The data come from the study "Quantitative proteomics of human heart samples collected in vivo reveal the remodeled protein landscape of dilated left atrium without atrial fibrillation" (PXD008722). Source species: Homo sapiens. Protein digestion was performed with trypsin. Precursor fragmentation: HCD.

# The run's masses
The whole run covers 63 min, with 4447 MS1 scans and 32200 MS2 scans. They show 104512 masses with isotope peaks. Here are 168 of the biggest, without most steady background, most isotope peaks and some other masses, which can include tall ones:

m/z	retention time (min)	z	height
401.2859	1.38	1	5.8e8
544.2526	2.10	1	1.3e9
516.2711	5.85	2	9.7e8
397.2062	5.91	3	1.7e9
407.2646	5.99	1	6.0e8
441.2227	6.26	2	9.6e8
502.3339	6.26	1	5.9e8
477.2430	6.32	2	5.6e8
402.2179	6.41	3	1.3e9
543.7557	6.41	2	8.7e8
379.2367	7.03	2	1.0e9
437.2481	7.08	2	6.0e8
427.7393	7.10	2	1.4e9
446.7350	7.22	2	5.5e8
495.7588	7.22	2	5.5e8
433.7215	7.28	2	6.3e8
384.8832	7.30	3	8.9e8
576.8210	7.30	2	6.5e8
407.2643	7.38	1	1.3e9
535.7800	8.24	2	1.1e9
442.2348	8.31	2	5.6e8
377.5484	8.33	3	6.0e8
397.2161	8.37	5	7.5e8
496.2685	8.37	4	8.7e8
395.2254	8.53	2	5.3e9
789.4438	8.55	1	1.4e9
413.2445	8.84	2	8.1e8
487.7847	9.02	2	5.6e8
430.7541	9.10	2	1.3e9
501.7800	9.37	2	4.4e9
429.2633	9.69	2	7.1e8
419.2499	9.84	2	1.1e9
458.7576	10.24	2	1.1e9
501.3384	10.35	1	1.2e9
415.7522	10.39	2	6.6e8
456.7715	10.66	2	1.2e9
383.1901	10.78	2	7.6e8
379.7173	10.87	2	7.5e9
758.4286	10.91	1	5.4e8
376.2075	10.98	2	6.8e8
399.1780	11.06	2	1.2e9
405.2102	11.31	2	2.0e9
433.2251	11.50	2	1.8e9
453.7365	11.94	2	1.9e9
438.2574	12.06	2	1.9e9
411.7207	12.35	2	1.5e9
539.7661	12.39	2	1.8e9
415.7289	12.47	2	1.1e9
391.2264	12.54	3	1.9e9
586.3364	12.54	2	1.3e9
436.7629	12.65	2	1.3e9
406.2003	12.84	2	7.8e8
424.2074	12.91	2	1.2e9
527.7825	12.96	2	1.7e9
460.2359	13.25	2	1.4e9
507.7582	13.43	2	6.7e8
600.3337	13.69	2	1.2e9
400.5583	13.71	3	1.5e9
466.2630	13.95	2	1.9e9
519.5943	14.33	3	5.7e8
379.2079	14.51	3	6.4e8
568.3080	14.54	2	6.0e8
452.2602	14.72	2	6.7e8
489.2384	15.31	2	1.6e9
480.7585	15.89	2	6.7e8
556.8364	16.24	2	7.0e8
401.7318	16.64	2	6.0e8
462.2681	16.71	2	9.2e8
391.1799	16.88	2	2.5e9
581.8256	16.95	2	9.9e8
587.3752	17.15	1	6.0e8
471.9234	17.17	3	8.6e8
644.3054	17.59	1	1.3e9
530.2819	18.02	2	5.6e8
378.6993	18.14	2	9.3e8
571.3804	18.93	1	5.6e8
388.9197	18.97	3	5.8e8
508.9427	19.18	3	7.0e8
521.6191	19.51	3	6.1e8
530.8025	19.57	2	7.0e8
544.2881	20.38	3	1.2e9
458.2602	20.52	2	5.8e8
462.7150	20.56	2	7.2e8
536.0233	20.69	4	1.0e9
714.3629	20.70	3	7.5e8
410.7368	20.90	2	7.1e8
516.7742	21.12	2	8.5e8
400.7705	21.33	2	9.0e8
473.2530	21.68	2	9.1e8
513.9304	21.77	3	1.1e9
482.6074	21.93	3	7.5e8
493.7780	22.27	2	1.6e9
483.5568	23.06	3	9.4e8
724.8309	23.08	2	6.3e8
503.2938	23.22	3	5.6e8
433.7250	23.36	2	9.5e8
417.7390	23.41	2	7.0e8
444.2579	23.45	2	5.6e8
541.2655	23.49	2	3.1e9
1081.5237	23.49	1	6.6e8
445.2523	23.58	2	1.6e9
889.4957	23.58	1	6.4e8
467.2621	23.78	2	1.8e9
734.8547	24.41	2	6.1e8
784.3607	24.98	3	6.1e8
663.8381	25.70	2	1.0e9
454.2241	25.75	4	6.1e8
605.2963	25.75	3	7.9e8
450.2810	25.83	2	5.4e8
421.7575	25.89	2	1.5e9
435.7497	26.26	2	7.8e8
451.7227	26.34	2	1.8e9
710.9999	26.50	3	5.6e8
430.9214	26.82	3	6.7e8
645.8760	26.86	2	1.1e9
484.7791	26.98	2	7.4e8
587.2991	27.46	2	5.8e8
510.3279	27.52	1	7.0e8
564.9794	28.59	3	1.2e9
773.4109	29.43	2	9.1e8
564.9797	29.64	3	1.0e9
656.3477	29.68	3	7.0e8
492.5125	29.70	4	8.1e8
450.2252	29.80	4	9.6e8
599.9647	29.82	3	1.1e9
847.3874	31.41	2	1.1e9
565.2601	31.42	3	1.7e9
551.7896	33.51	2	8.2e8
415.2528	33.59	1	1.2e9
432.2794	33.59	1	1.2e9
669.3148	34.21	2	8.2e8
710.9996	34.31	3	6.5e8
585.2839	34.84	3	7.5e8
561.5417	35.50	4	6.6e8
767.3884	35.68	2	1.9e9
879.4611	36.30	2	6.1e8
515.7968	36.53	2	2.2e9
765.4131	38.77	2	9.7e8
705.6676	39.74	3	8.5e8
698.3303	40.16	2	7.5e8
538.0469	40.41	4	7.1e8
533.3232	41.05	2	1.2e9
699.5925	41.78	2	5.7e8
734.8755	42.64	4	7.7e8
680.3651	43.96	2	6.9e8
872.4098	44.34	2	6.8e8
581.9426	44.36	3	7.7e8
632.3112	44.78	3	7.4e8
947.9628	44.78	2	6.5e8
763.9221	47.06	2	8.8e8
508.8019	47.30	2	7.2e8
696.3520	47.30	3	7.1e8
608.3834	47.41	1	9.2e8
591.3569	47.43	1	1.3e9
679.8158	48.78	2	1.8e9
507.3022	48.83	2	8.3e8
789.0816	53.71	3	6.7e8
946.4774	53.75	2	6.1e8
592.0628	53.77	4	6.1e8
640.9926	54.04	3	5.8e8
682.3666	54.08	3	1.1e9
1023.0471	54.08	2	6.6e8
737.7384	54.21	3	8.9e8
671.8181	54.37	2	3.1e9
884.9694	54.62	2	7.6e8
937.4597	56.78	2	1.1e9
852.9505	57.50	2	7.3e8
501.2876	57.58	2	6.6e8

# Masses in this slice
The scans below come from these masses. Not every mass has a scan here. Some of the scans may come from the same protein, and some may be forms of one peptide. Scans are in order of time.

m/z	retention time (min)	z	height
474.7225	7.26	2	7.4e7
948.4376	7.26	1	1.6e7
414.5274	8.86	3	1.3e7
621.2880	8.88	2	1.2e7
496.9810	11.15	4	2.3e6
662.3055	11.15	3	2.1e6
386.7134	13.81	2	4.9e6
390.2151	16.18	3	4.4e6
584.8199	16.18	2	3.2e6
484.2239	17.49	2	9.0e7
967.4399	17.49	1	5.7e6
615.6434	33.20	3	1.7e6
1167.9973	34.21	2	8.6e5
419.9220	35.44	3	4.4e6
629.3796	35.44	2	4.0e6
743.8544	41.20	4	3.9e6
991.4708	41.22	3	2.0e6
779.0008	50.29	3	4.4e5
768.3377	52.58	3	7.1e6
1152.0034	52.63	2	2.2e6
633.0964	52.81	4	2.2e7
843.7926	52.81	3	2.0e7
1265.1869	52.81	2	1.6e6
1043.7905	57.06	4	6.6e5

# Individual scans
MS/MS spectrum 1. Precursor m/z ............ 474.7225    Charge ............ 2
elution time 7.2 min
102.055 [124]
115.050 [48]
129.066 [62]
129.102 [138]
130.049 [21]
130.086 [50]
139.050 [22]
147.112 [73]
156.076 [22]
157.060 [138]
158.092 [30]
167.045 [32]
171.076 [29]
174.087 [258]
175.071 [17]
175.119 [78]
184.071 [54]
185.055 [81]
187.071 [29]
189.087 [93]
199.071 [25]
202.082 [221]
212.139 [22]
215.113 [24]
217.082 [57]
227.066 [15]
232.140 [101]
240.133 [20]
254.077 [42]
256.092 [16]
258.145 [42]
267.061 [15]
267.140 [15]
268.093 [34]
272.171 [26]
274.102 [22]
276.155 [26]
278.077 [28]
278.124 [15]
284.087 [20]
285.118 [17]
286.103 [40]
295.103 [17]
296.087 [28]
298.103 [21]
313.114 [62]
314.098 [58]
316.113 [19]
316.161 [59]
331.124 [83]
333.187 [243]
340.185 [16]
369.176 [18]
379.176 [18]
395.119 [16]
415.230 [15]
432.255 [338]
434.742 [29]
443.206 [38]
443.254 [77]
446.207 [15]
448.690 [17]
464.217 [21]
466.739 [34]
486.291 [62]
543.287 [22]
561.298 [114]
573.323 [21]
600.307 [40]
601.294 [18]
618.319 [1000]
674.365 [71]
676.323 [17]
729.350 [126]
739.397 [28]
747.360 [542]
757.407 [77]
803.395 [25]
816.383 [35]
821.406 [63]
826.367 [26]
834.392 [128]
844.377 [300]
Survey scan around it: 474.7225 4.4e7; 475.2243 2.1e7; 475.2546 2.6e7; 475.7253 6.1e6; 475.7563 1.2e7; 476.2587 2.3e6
Peak identities: y1 +R = 175.119, y2 +G = 232.140, y3 +T = 333.187, y4 +V = 432.255, y5 +E = 561.298, y6 +G = 618.319, y7 +E = 747.360, y8 +S = 834.392, b2 +NS = 202.082, b3 +E = 331.124, y1-NH3 = 158.092, y2-NH3 = 215.113, y3-NH3 = 316.161, y4-NH3 = 415.230, y5-H2O = 543.287, y6-H2O = 600.307, y6-NH3 = 601.294, y7-H2O = 729.350, y8-H2O = 816.383, b2-H2O = 184.071, b2-NH3 = 185.055, b3-H2O = 313.114, b3-NH3 = 314.098, a2 = 174.087, int. EG = 187.071, int. SE-CO = 189.087, int. SE-H2O = 199.071, int. SE = 217.082, int. VTG-H2O = 240.133, int. SEG-H2O = 256.092, int. VTG = 258.145, int. SEG = 274.102, int. EGE-H2O = 298.103, int. EGE = 316.113, immonium E = 102.055
Call: NSEGEVTGR
Estimated probability: 0.99
Probable co-eluting peptide: KM[+15.9949]TSPLEK (2+, m/z 475.25): y1 = 147.112, y2 = 276.155, b4 = 464.217, y4 = 486.291, y5 = 573.323, b7 = 803.395, y7 = 821.406

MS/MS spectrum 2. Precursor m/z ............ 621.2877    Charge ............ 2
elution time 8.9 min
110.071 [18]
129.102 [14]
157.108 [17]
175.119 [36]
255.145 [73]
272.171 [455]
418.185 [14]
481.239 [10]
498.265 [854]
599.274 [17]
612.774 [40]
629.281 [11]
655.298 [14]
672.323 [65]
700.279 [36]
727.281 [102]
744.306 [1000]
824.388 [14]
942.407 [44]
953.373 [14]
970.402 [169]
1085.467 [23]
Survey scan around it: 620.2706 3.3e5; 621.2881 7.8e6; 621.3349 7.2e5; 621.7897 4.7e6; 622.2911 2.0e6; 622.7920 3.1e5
Peak identities: y1 +R = 175.119, y2 +P = 272.171, y4 +PE = 498.265, y7 +PND = 824.388, y9 +C[+57.0215]T = 1085.467, b3 +RC[+57.0215]T = 418.185, b5 +PN = 629.281, b6 +D = 744.306, b8 +PE = 970.402, y1-H2O = 157.108, y2-NH3 = 255.145, y4-NH3 = 481.239, b6-NH3 = 727.281, b8-NH3 = 953.373, a8 = 942.407, p-NH3^2 = 612.774
Call: RC[+57.0215]TPNDPEPR
Estimated probability: 0.99

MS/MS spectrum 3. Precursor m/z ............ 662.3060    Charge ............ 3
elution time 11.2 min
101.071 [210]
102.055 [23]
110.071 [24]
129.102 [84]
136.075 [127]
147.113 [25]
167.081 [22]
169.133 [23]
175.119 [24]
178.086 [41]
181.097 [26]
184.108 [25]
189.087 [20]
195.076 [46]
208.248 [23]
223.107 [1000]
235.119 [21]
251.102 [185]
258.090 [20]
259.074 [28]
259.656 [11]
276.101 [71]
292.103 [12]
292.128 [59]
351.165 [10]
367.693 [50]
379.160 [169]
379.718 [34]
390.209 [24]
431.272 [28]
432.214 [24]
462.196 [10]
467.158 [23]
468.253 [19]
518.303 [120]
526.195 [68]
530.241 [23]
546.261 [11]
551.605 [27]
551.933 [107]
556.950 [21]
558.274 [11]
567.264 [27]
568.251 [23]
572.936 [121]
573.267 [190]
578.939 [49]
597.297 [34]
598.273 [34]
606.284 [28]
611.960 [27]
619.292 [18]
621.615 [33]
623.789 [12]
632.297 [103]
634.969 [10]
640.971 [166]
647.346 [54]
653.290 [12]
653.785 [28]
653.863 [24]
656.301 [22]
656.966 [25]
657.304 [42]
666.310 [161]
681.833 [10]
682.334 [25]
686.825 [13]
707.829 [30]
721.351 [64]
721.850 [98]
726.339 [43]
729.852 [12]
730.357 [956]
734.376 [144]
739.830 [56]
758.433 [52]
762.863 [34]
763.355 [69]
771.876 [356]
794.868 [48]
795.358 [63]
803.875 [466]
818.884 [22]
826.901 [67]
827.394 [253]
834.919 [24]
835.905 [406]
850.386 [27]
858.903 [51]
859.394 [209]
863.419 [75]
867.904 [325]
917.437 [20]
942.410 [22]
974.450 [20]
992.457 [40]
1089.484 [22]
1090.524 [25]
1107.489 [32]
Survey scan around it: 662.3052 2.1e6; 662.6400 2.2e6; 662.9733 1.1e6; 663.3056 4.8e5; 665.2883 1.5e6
Peak identities: y1 +K = 147.113, y3 +QR = 431.272, y4 +S = 518.303, y4^2 = 259.656, y5 +E = 647.346, y6 +S = 734.376, y6^2 = 367.693, y7 +E = 863.419, y7^2 = 432.214, y8 +E = 992.457, y9 +D = 1107.489, y10^2 +R = 632.297, y11^2 +V = 681.833, y12^2 +P = 730.357, y13^2 +M[+15.9949] = 803.875, y14^2 +Q = 867.904, y14^3 = 578.939, b2 +SY = 251.102, b3 +Q = 379.160, b4 +M[+15.9949] = 526.195, y1-H2O = 129.102, y8-H2O = 974.450, y9-H2O = 1089.484, y10-NH3^2 = 623.789, y12-H2O^2 = 721.351, y12-NH3^2 = 721.850, y13-CH4SO^2 = 771.876, y13-H2O^2 = 794.868, y13-NH3^2 = 795.358, y14-CH4SO^2 = 835.905, y14-H2O^2 = 858.903, y14-NH3^2 = 859.394, b4-CH4SO = 462.196, a2 = 223.107, a3 = 351.165, p-CH4SO^3 = 640.971, p-H2O^3 = 656.301, int. QM[+15.9949] = 276.101, int. YQ = 292.128, int. PVRD = 468.253, int. PVRDE = 597.297, int. PVRDEE = 726.339, immonium Q = 101.071, immonium E = 102.055, immonium Y = 136.075
Call: SYQM[+15.9949]PVRDEESESQRK
Estimated probability: 0.99

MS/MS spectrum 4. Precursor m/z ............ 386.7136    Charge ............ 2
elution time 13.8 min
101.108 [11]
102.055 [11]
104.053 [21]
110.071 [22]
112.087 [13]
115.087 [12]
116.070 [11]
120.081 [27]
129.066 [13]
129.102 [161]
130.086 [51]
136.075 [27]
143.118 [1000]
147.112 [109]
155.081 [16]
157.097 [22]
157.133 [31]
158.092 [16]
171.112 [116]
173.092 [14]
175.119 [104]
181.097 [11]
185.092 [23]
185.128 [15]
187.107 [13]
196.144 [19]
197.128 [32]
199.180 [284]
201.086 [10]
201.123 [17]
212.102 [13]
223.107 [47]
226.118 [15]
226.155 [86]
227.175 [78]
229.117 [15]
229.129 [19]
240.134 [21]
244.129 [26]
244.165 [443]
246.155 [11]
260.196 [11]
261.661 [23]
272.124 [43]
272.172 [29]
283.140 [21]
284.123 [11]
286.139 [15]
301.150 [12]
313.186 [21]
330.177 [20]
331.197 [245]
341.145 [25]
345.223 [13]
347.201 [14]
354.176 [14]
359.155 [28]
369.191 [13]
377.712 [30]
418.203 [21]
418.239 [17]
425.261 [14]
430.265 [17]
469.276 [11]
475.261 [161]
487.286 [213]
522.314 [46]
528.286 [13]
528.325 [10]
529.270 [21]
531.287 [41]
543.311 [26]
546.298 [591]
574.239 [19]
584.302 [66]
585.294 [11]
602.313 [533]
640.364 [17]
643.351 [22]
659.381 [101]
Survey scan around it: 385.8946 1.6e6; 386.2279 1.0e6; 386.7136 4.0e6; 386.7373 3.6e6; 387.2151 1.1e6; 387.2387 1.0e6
Peak identities: -
Call: not identified
Part of the spectrum fits: LLAGATAR (2+, m/z 386.74): y1 = 175.119, b2 = 227.175, y2 = 246.155, y3 = 347.201, y4 = 418.239, y5 = 475.261, y6 = 546.298, y7 = 659.381

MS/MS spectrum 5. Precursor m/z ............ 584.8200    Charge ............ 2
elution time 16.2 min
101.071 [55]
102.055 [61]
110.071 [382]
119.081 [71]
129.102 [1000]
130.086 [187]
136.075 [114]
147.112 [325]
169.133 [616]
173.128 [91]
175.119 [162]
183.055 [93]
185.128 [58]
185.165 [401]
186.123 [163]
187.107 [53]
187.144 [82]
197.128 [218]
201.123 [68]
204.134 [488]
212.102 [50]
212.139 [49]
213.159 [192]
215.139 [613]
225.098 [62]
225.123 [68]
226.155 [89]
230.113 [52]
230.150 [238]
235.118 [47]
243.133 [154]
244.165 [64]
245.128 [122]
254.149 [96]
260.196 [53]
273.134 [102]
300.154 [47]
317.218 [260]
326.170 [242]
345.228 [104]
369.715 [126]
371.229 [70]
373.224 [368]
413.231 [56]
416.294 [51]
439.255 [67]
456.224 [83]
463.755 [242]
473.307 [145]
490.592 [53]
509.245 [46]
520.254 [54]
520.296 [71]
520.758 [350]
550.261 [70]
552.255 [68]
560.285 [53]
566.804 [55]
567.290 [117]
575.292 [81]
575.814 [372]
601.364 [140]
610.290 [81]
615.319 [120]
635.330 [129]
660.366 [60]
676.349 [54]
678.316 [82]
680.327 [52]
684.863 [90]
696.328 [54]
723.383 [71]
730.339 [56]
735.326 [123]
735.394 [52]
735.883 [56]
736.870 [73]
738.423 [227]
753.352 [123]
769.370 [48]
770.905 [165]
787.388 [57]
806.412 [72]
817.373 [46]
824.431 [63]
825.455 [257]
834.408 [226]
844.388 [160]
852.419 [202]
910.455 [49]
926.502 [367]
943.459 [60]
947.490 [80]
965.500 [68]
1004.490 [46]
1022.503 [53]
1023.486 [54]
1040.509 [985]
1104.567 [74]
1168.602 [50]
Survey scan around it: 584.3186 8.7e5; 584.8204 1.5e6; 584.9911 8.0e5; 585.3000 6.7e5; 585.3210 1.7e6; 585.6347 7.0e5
Peak identities: y1 +K = 147.112, y2 +G = 204.134, y3 +L = 317.218, y5 +GV = 473.307, y6 +Q = 601.364, y7 +H = 738.423, y7^2 = 369.715, y8 +S = 825.455, y8^2 = 413.231, y9 +T = 926.502, y9^2 = 463.755, y10^2 +L = 520.296, b2 +EL = 243.133, b6 = 696.328, b7 +G = 753.352, b8 +V = 852.419, b9 +L = 965.500, y1-H2O = 129.102, y1-NH3 = 130.086, y2-H2O = 186.123, y2-NH3 = 187.107, b2-H2O = 225.123, b3-H2O = 326.170, b5-H2O = 550.261, b6-H2O = 678.316, b8-H2O = 834.408, b9-H2O = 947.490, a1 = 102.055, a2 = 215.139, p-H2O^2 = 575.814, immonium Q = 101.071, immonium H = 110.071
Call: ELTSHQGVLGK
Estimated probability: 0.99

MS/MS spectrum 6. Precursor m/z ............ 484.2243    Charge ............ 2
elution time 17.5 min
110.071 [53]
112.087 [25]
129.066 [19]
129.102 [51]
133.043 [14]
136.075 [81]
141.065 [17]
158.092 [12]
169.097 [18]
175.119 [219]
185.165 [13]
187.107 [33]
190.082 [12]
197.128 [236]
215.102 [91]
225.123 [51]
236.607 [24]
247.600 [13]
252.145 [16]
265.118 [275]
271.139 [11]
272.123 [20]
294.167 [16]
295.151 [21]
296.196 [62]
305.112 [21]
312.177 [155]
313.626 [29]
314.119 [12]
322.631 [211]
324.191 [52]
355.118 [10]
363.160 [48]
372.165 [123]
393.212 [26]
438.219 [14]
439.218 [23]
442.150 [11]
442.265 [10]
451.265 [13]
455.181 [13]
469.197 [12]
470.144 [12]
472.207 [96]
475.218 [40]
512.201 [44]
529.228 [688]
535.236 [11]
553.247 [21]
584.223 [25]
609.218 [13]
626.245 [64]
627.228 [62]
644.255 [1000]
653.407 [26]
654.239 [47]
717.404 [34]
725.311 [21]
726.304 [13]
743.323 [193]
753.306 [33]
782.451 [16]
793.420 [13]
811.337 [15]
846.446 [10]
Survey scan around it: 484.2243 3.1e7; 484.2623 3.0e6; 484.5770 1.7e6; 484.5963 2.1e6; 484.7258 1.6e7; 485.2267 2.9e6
Peak identities: y1 +R = 175.119, y2 +H = 312.177, y3 +C[+57.0215] = 472.207, y4 +G = 529.228, y4^2 = 265.118, y5 +D = 644.255, y5^2 = 322.631, y6 +V = 743.323, y6^2 = 372.165, b2 +[-17.0265]-QL = 225.123, b3 +V = 324.191, b4 +D = 439.218, y1-NH3 = 158.092, y2-H2O = 294.167, y2-NH3 = 295.151, y3-NH3 = 455.181, y4-NH3 = 512.201, y5-H2O = 626.245, y5-NH3 = 627.228, y5-H2O^2 = 313.626, y5-NH3^2 = 314.119, y6-H2O = 725.311, y6-NH3 = 726.304, y6-H2O^2 = 363.160, a2 = 197.128, a3 = 296.196, p-H2O^2 = 475.218, int. VD-CO = 187.107, int. VD = 215.102, int. VDG = 272.123, int. GC[+57.0215]H = 355.118, int. DGC[+57.0215]H = 470.144, immonium H = 110.071, immonium R-NH3 = 112.087, immonium C(cam) = 133.043
Call: [-17.0265]-QLVDGC[+57.0215]HR
Estimated probability: 0.99

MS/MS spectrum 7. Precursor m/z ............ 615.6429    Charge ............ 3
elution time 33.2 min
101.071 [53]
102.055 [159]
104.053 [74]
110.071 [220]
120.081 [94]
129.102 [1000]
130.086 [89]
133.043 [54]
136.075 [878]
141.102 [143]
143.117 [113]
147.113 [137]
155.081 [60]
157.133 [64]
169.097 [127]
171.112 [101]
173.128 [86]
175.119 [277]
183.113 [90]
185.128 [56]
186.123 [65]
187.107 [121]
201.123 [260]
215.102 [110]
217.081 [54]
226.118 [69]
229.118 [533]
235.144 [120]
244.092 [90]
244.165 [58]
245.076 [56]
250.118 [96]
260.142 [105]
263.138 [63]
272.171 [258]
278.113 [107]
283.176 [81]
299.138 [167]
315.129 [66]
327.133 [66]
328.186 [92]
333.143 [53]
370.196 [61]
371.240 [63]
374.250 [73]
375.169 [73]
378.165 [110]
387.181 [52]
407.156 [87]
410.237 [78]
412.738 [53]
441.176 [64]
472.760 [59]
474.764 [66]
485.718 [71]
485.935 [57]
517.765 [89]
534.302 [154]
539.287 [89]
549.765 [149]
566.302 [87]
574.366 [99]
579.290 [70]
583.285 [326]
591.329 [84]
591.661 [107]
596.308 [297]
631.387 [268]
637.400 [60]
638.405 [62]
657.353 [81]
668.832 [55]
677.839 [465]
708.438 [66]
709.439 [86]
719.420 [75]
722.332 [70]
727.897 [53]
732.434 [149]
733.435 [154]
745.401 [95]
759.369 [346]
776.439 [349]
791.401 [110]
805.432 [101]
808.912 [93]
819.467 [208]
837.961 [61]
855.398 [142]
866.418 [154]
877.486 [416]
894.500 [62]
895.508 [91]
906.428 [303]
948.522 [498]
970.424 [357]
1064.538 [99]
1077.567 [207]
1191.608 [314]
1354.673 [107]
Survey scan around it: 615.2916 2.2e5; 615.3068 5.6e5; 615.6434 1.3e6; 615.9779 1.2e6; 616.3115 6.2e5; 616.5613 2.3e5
Peak identities: y1 +R = 175.119, y2 +P = 272.171, y3 +V = 371.240, y3^2 = 186.123, y4 +Y = 534.302, y6 +GK = 719.420, y7 +G = 776.439, y8 +T = 877.486, y9 +A = 948.522, y9^2 = 474.764, y10 +E = 1077.567, y10^2 = 539.287, y11 +N = 1191.608, y11^2 = 596.308, y12 +Y = 1354.673, y12^2 = 677.839, y13^2 +Y = 759.369, y14^2 +V = 808.912, y15^2 +N[+0.9840] = 866.418, b2 +IN[+0.9840] = 229.118, b3 +V = 328.186, y12-H2O^2 = 668.832, a2 = 201.123, int. N[+0.9840]V-CO = 187.107, int. N[+0.9840]V = 215.102, int. VY-CO = 235.144, int. NE = 244.092, int. YN-CO = 250.118, int. VY = 263.138, int. YN = 278.113, int. YY-CO = 299.138, int. NEA = 315.129, int. YY = 327.133, int. N[+0.9840]VY = 378.165, int. YNE = 407.156, int. YYN = 441.176, immonium E = 102.055, immonium Y = 136.075
Call: IN[+0.9840]VYYNEATGGKYVPR
Estimated probability: 0.99

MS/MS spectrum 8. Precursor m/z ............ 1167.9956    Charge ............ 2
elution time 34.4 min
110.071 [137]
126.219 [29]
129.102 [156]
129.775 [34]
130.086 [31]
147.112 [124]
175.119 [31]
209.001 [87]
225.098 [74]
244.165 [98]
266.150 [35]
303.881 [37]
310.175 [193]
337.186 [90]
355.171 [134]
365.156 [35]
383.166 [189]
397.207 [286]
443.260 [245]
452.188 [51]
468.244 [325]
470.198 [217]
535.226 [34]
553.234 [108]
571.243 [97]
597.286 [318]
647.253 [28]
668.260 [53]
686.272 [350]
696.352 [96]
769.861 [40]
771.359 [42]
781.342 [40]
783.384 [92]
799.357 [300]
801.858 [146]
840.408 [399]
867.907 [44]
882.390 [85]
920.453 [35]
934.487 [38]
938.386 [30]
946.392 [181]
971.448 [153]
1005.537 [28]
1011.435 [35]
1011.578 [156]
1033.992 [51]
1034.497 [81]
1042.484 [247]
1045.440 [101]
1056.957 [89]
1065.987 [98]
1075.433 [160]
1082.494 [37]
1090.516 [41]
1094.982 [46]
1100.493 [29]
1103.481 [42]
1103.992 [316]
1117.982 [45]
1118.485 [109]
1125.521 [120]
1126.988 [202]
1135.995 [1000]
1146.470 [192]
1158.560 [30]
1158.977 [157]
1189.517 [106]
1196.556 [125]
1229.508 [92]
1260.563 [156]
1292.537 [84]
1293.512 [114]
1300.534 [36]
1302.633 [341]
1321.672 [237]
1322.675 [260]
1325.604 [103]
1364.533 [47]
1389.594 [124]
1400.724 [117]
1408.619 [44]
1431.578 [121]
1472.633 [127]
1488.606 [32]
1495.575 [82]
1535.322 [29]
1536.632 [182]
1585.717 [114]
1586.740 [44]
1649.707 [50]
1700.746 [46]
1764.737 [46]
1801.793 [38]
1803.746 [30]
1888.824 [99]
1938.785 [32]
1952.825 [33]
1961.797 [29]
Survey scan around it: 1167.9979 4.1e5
Peak identities: y1 +K = 147.112, y2 +Y = 310.175, y3 +S = 397.207, y4 +A = 468.244, y5 +E = 597.286, y6 +V = 696.352, y7 +S = 783.384, y8 +G = 840.408, y9 +M = 971.448, y10 +A = 1042.484, y11 +M[+15.9949] = 1189.517, y12 +A = 1260.563, y13 +E = 1389.594, y14 +M[+15.9949] = 1536.632, y15 +L = 1649.707, y16 +D = 1764.737, y18 +ST = 1952.825, y19^2 +H = 1045.440, b4 = 383.166, b5 +S = 470.198, b6 +T = 571.243, b7 +D = 686.272, b8 +L = 799.357, b9 +M[+15.9949] = 946.392, b10 +E = 1075.433, b11 +A = 1146.470, b12 +M[+15.9949] = 1293.512, b12^2 = 647.253, b13 +A = 1364.533, b14 +M = 1495.575, b19 = 1938.785, y1-H2O = 129.102, y1-NH3 = 130.086, y11-CH4SO = 1125.521, y12-CH4SO = 1196.556, y13-CH4SO = 1325.604, y14-CH4SO = 1472.633, y15-CH4SO = 1585.717, y16-CH4SO = 1700.746, y17-CH4SO = 1801.793, y18-CH4SO = 1888.824, b4-H2O = 365.156, b5-H2O = 452.188, b6-H2O = 553.234, b7-H2O = 668.260, b8-H2O = 781.342, b9-CH4SO = 882.390, b10-CH4SO = 1011.435, b12-CH4SO = 1229.508, b14-CH4SO = 1431.578, b15-CH4SO = 1488.606, b18-CH4SO = 1803.746, a4 = 355.171, a8 = 771.359, p-CH4SO^2 = 1135.995, int. SH = 225.098, immonium H = 110.071
Call: ASSHSTDLM[+15.9949]EAM[+15.9949]AMGSVEASYK
Estimated probability: 0.99

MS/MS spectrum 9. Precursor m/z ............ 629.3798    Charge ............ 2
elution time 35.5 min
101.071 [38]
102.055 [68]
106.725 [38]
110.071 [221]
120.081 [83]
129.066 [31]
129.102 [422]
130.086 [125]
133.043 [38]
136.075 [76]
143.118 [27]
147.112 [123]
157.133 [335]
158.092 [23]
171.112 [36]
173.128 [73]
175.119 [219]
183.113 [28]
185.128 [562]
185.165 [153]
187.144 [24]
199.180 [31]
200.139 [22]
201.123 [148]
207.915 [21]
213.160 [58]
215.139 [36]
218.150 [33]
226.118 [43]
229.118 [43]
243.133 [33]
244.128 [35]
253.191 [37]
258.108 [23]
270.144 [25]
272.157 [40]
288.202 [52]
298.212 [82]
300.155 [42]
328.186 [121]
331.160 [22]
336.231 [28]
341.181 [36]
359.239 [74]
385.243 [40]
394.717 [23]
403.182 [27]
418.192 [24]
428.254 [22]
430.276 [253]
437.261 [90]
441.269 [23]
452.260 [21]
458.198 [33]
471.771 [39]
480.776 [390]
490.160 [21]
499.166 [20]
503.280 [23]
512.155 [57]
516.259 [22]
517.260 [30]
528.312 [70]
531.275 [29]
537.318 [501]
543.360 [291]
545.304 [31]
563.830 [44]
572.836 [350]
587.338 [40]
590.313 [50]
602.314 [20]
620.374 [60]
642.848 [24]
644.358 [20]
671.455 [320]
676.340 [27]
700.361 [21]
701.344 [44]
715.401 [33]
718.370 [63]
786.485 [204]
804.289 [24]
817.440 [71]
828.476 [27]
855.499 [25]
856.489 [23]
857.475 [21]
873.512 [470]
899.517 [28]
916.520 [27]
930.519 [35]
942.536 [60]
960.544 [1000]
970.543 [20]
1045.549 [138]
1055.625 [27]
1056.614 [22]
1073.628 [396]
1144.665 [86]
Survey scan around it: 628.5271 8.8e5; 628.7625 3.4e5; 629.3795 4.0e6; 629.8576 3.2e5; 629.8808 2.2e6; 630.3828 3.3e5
Peak identities: y1 +R = 175.119, y2 +L = 288.202, y3 +A = 359.239, y4 +A = 430.276, y5 +I = 543.360, y6 +K = 671.455, y6^2 = 336.231, y7 +D = 786.485, y8 +S = 873.512, y8^2 = 437.261, y9 +S = 960.544, y9^2 = 480.776, y10 +L = 1073.628, y10^2 = 537.318, y11 +A = 1144.665, y11^2 = 572.836, b2 +LA = 185.128, b3 +L = 298.212, b4 +S = 385.243, b7 +SDK = 715.401, b8 +I = 828.476, b9 +A = 899.517, y1-NH3 = 158.092, y8-H2O = 855.499, y8-NH3 = 856.489, y8-H2O^2 = 428.254, y9-H2O = 942.536, y9-H2O^2 = 471.771, y10-H2O = 1055.625, y10-H2O^2 = 528.312, y11-H2O^2 = 563.830, a2 = 157.133, p-H2O^2 = 620.374, int. LS-CO = 173.128, int. LS-H2O = 183.113, int. LS = 201.123, int. DK = 244.128, int. ALS = 272.157, int. SDK = 331.160, int. LSSD = 403.182, int. SSDK = 418.192
Call: LALSSDKIAALR
Estimated probability: 0.99

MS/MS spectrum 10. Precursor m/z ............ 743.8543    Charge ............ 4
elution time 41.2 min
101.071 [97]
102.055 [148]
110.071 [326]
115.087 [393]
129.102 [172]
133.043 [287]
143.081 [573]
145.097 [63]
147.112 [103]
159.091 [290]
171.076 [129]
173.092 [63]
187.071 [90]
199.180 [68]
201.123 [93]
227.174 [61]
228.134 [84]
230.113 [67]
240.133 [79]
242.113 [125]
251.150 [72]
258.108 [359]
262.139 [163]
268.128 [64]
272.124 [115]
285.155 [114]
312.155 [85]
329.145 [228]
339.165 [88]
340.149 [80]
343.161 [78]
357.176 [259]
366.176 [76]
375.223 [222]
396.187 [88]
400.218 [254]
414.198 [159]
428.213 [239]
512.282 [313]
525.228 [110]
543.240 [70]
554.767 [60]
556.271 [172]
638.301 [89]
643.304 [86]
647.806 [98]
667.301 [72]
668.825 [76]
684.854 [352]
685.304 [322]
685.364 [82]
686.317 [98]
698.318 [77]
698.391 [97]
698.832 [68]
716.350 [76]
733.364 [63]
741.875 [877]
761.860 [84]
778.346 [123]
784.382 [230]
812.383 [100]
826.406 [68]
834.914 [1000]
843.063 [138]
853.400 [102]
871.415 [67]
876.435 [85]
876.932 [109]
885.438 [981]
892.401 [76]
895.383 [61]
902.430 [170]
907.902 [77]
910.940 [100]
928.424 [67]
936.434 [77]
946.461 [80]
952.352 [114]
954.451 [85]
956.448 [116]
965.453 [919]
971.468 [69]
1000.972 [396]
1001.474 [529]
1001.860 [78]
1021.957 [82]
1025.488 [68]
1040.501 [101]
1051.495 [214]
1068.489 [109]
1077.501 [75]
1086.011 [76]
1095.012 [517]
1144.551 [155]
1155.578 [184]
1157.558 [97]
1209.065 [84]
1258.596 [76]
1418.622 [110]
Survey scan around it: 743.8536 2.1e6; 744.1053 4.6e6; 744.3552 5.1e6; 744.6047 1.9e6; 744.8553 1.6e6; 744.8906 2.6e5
Peak identities: y1 +K = 147.112, y2 +D = 262.139, y3 +I = 375.223, y4 +H = 512.282, y10 = 1155.578, y12^2 +GR = 684.854, y13^2 +N = 741.875, y14^2 +W = 834.914, y15^2 +T = 885.438, y16^2 +C[+57.0215] = 965.453, y17^2 +A = 1000.972, y18^2 +T = 1051.495, y19^2 +S = 1095.012, y20^2 +V = 1144.551, y21^2 +E = 1209.065, b2 +AA = 143.081, b3 +E = 272.124, b4 +G = 329.145, b5 +V = 428.213, b6 +Q = 556.271, b8 +EV = 784.382, b9 +S = 871.415, y1-H2O = 129.102, y13-NH3^2 = 733.364, y14-NH3^2 = 826.406, y15-H2O^2 = 876.435, y15-NH3^2 = 876.932, y16-H2O^2 = 956.448, y19-H2O^2 = 1086.011, b7-H2O = 667.301, b9-H2O = 853.400, b10-H2O = 954.451, b11-H2O = 1025.488, a2 = 115.087, a5 = 400.218, int. TA-CO = 145.097, int. TA = 173.092, int. EG = 187.071, int. SL = 201.123, int. VQ = 228.134, int. QE-CO = 230.113, int. HI = 251.150, int. QE = 258.108, int. GVQ = 285.155, int. VQE-H2O = 339.165, int. VQE = 357.176, int. HID = 366.176, int. EGVQ = 414.198, immonium Q = 101.071, immonium E = 102.055, immonium H = 110.071, immonium C(cam) = 133.043, immonium W = 159.091, y17^2 isotope = 1001.474
Call: AAEGVQEVSTAC[+57.0215]TWNGRPC[+57.0215]SLSVHIDK
Estimated probability: 0.99

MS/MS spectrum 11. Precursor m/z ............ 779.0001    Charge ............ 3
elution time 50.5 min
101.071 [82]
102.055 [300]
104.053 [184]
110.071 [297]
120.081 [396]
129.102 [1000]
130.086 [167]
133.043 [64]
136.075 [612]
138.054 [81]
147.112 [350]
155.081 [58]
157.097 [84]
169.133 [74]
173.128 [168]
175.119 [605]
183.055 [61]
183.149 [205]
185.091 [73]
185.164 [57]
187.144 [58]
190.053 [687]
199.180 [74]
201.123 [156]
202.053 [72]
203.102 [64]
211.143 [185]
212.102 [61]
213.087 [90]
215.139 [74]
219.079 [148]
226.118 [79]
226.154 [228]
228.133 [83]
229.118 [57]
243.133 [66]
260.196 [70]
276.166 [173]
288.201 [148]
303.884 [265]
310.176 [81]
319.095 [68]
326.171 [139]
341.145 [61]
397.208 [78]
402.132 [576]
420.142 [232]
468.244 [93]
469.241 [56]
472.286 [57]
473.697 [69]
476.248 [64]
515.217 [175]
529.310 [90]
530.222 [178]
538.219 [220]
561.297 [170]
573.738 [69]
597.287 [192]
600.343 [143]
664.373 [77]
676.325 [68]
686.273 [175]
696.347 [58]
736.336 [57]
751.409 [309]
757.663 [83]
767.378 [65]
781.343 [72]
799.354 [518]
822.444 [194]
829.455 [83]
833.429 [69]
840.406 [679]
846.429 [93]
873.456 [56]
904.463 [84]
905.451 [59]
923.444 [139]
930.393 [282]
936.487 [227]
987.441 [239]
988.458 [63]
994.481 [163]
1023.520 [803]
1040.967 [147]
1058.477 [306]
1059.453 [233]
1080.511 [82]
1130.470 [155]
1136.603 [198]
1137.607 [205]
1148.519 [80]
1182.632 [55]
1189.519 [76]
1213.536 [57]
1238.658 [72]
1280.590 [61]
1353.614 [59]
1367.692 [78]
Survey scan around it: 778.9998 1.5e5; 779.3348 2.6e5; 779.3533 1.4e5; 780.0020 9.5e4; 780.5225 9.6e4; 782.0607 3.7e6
Same neutral mass as scan 8, in a different charge state, but 16 min later. A modification may sit on another residue here, which would move the fragments between the two sites. Recurring here: that scan's b8, y1, y2, y3, y4, y5, y6 and y8.
Peak identities: y1 +K = 147.112, y2 +Y = 310.176, y3 +S = 397.208, y4 +A = 468.244, y5 +E = 597.287, y6 +V = 696.347, y8 +GS = 840.406, y9 +M[+15.9949] = 987.441, y10 +A = 1058.477, b7 = 686.273, b8 +L = 799.354, b9 +M = 930.393, b10^2 +E = 530.222, b11 +A = 1130.470, y1-H2O = 129.102, y1-NH3 = 130.086, y9-CH4SO = 923.444, y10-CH4SO = 994.481, b8-H2O = 781.343, p-CH4SO^3 = 757.663, immonium E = 102.055, immonium M = 104.053, immonium H = 110.071, immonium Y = 136.075
Call: ASSHSTDLMEAM[+15.9949]AM[+15.9949]GSVEASYK
Estimated probability: 0.90
Also possible: ASSHSTDLM[+15.9949]EAMAM[+15.9949]GSVEASYK (prob. 0.05)
The doubt is over which residue is modified.

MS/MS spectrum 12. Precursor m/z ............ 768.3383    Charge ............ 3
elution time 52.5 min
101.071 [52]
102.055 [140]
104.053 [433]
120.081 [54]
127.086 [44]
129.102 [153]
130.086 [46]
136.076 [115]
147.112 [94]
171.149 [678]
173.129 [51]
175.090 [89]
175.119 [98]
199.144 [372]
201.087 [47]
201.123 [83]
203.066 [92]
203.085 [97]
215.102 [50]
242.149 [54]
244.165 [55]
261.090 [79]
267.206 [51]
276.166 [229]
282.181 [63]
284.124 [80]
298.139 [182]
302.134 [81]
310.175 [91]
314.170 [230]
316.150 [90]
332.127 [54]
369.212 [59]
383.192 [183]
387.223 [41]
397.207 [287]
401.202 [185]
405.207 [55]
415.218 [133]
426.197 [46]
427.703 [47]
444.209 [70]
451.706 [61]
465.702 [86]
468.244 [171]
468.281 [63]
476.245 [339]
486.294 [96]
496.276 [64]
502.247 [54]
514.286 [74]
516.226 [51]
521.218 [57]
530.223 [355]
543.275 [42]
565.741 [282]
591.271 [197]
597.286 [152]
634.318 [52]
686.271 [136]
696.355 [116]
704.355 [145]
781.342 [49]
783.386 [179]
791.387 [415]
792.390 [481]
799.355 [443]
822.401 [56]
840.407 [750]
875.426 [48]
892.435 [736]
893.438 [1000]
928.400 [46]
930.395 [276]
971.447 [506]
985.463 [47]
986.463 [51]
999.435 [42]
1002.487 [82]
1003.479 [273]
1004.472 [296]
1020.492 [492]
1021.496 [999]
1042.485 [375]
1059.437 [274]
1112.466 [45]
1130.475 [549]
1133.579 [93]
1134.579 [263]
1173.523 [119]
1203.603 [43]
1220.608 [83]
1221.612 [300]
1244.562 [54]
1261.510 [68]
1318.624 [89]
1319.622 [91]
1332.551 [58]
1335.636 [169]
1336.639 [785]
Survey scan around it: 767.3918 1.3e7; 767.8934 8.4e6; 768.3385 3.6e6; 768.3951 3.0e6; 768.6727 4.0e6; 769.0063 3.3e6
Compared with scan 8, the neutral mass is about 31.98 Da lighter. Recurring here: scan 8's y3, y4, y5, y6, y7, y8, y9 and y10. Moved by the same mass: that scan's b12 to 1261.510, b13 to 1332.551.
Peak identities: y1 +K = 147.112, y2 +Y = 310.175, y3 +S = 397.207, y4 +A = 468.244, y5 +E = 597.286, y6 +V = 696.355, y7 +S = 783.386, y8 +G = 840.407, y9 +M = 971.447, y10 +A = 1042.485, y11 +M = 1173.523, y12 +A = 1244.562, b7 = 686.271, b8 +L = 799.355, b9 +M = 930.395, b9^2 = 465.702, b10 +E = 1059.437, b10^2 = 530.223, b11 +A = 1130.475, b11^2 = 565.741, b12 +M = 1261.510, b13 +A = 1332.551, y1-H2O = 129.102, y1-NH3 = 130.086, y7-H2O^2 = 383.192, y8-H2O = 822.401, b8-H2O = 781.342, b10-H2O^2 = 521.218, b11-H2O = 1112.466, int. SVE-H2O = 298.139, int. SVE = 316.150, int. MEA = 332.127, immonium E = 102.055, immonium M = 104.053, immonium Y = 136.076
Call: ASSHSTDLMEAMAMGSVEASYK
Estimated probability: 0.99
Probable co-eluting peptide: VVDSLQTSLDAETR (2+, m/z 767.39): y1 = 175.119, b2 = 199.144, y2 = 276.166, b3 = 314.170, b4 = 401.202, y3 = 405.207, y4 = 476.245, b5 = 514.286, y5 = 591.271, y6 = 704.355, y7 = 791.387, y8 = 892.435, y9 = 1020.492, y10 = 1133.579, y11 = 1220.608, y12 = 1335.636

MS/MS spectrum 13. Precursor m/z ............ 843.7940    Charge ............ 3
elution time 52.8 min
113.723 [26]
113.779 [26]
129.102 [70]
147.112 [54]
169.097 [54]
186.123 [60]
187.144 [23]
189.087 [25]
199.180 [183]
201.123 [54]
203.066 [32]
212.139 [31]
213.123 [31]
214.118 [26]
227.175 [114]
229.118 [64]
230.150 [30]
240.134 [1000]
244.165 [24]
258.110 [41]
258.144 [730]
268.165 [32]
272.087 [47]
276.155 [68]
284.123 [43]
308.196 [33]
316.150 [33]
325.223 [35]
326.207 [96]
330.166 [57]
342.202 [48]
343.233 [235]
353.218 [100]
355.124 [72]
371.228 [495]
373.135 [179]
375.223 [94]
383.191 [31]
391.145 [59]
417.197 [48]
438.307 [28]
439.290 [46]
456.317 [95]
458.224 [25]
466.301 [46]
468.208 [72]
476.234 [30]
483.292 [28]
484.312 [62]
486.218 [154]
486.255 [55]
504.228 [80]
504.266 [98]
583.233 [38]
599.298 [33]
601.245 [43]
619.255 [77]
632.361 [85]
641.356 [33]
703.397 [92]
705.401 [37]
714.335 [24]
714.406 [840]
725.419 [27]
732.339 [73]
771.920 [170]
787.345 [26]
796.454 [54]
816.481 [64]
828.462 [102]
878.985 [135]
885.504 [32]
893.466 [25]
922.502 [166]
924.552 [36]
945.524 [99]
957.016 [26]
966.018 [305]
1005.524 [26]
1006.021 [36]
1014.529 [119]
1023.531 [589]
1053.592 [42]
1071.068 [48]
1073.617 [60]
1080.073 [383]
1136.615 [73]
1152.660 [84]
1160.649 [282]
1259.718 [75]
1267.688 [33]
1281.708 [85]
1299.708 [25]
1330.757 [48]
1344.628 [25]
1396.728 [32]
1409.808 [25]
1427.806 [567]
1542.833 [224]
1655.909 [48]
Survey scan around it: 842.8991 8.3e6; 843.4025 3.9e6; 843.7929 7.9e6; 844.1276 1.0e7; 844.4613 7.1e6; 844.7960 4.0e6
Peak identities: y1 +K = 147.112, y2 +E = 276.155, y3 +V = 375.223, y4 +E = 504.266, y5 +K = 632.361, y6 +A = 703.397, y7 +L = 816.481, y8 +E = 945.524, y9 +K = 1073.617, y10 +S = 1160.649, y11 +V = 1259.718, y12 +A = 1330.757, y13 +P = 1427.806, y13^2 = 714.406, y14 +D = 1542.833, y14^2 = 771.920, y15 +I = 1655.909, y15^2 = 828.462, y16^2 +T = 878.985, y17^2 +S = 922.502, y18^2 +S = 966.018, y19^2 +D = 1023.531, y20^2 +I = 1080.073, y21^2 +L = 1136.615, b3 +GSL = 258.144, b4 +L = 371.228, b5 +I = 484.312, y1-H2O = 129.102, y4-H2O = 486.255, y13-H2O = 1409.808, y13-H2O^2 = 705.401, y18-H2O^2 = 957.016, y19-H2O^2 = 1014.529, y20-H2O^2 = 1071.068, b3-H2O = 240.134, b4-H2O = 353.218, b5-H2O = 466.301, a3 = 230.150, a4 = 343.233, a5 = 456.317, int. PA = 169.097, int. ST = 189.087, int. LL-CO = 199.180, int. SL = 201.123, int. DS = 203.066, int. LL = 227.175, int. ID = 229.118, int. PAV = 268.165, int. DPA = 284.123, int. IDS = 316.150, int. TID = 330.166, int. LID = 342.202, int. DPAV = 383.191, int. DSST = 391.145, int. STID = 417.197, int. PAVSK = 483.292
Call: GSLLIDSSTIDPAVSKELAKEVEK
Estimated probability: 0.99

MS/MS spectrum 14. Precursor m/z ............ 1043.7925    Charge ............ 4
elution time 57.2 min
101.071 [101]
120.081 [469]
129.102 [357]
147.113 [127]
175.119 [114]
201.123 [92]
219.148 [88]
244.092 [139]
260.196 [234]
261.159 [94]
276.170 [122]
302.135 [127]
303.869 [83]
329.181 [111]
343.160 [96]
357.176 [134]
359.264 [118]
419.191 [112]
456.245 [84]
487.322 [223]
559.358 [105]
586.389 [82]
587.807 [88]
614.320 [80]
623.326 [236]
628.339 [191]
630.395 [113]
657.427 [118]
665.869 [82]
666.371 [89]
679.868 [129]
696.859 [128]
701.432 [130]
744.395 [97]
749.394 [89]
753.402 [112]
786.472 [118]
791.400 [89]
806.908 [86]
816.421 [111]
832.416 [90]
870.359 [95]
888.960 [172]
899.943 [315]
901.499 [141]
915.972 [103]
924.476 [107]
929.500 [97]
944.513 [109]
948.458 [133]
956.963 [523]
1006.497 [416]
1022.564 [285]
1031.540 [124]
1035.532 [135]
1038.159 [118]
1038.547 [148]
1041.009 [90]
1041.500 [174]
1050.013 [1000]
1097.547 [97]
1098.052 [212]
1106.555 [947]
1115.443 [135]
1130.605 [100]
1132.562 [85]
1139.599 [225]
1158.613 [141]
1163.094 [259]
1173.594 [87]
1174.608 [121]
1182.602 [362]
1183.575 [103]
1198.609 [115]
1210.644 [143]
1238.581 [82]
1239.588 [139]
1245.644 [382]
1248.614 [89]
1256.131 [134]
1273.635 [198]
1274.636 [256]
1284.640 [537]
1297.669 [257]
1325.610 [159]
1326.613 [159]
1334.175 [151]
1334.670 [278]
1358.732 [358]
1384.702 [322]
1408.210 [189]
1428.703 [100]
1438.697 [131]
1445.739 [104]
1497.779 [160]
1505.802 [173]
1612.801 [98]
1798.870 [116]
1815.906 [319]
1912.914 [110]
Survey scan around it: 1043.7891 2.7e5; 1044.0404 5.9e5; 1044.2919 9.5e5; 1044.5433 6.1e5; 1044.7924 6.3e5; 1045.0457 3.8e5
Peak identities: y1 +K = 147.113, y2 +L = 260.196, y3 +V = 359.264, y4 +Q = 487.322, y5 +V = 586.389, y6 +A = 657.427, y7 +E = 786.472, y8 +D = 901.499, y9 +H = 1038.547, y10 +T = 1139.599, y11 +A = 1210.644, y12 +S = 1297.669, y13 +S = 1384.702, y14 +L = 1497.779, y14^2 = 749.394, y15 +D = 1612.801, y15^2 = 806.908, y17 +GE = 1798.870, y17^2 = 899.943, y18 +N = 1912.914, y18^2 = 956.963, y19^2 +V = 1006.497, y20^2 +S = 1050.013, y21^2 +L = 1106.555, y22^2 +I = 1163.094, y23^2 +A = 1198.609, y24^2 +D = 1256.131, y25^2 +G = 1284.640, y26^2 +V = 1334.175, b2 +IF = 261.159, b5 +KGL = 559.358, b6 +A = 630.395, b7 +A = 701.432, b9 +DQ = 944.513, b11 +TE = 1174.608, b11^2 = 587.807, b12 +A = 1245.644, b12^2 = 623.326, b13 +L = 1358.732, b13^2 = 679.868, b14 +F = 1505.802, b14^2 = 753.402, b17^2 +VGD = 888.960, b18^2 +A = 924.476, b22^2 = 1130.605, y1-H2O = 129.102, y18-NH3^2 = 948.458, y20-H2O^2 = 1041.009, y20-NH3^2 = 1041.500, y21-H2O^2 = 1097.547, y21-NH3^2 = 1098.052, b12-H2O^2 = 614.320, b14-H2O^2 = 744.395, b18-NH3^2 = 915.972, int. LS = 201.123, int. DQ = 244.092, int. FK = 276.170, int. TEA = 302.135, int. VGDA = 343.160, int. GDAI = 357.176, int. FVGD = 419.191, immonium Q = 101.071, immonium F = 120.081, y26^2 isotope = 1334.670
Call: IFKGLAADQTEALFVGDAILSVNGEDLSSATHDEAVQVLK
Estimated probability: 0.99

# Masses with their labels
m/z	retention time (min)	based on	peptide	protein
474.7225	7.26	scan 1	NSEGEVTGR	SGCG
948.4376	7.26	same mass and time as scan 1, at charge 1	NSEGEVTGR	SGCG
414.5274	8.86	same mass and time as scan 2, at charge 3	RC[+57.0215]TPNDPEPR	SNTA1
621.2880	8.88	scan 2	RC[+57.0215]TPNDPEPR	SNTA1
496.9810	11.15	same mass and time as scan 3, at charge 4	SYQM[+15.9949]PVRDEESESQRK	PPP1R12C
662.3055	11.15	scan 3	SYQM[+15.9949]PVRDEESESQRK	PPP1R12C
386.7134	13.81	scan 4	unassigned	-
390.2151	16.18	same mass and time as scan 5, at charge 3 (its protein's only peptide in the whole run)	ELTSHQGVLGK	LRMDA (rests on one peptide)
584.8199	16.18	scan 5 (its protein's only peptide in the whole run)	ELTSHQGVLGK	LRMDA (rests on one peptide)
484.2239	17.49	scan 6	[-17.0265]-QLVDGC[+57.0215]HR	SNTA1
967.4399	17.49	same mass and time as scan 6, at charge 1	[-17.0265]-QLVDGC[+57.0215]HR	SNTA1
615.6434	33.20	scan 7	IN[+0.9840]VYYNEATGGKYVPR	TUBB4B
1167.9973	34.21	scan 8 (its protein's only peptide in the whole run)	ASSHSTDLM[+15.9949]EAM[+15.9949]AMGSVEASYK	PKM (rests on one peptide)
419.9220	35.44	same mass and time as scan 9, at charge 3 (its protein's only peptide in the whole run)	LALSSDKIAALR	COMMD8 (rests on one peptide)
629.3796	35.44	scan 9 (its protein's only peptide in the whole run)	LALSSDKIAALR	COMMD8 (rests on one peptide)
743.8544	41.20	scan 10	AAEGVQEVSTAC[+57.0215]TWNGRPC[+57.0215]SLSVHIDK	SNTA1
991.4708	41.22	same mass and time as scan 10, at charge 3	AAEGVQEVSTAC[+57.0215]TWNGRPC[+57.0215]SLSVHIDK	SNTA1
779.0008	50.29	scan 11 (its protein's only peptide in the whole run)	ASSHSTDLMEAM[+15.9949]AM[+15.9949]GSVEASYK (site uncertain)	PKM (rests on one peptide)
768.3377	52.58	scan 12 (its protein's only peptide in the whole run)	ASSHSTDLMEAMAMGSVEASYK	PKM (rests on one peptide)
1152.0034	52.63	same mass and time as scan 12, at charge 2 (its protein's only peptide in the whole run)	ASSHSTDLMEAMAMGSVEASYK	PKM (rests on one peptide)
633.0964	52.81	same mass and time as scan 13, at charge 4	GSLLIDSSTIDPAVSKELAKEVEK	HIBADH
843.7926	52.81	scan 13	GSLLIDSSTIDPAVSKELAKEVEK	HIBADH
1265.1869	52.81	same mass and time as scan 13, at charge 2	GSLLIDSSTIDPAVSKELAKEVEK	HIBADH
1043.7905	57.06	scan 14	IFKGLAADQTEALFVGDAILSVNGEDLSSATHDEAVQVLK	SNTA1

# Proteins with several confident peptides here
- Scans 2, 6, 10 and 14: 4 peptides of Alpha-1-syntrophin (SNTA1, Q13424). These scans cover residues 117-156, 225-234 and 395-429 of its 505 residues.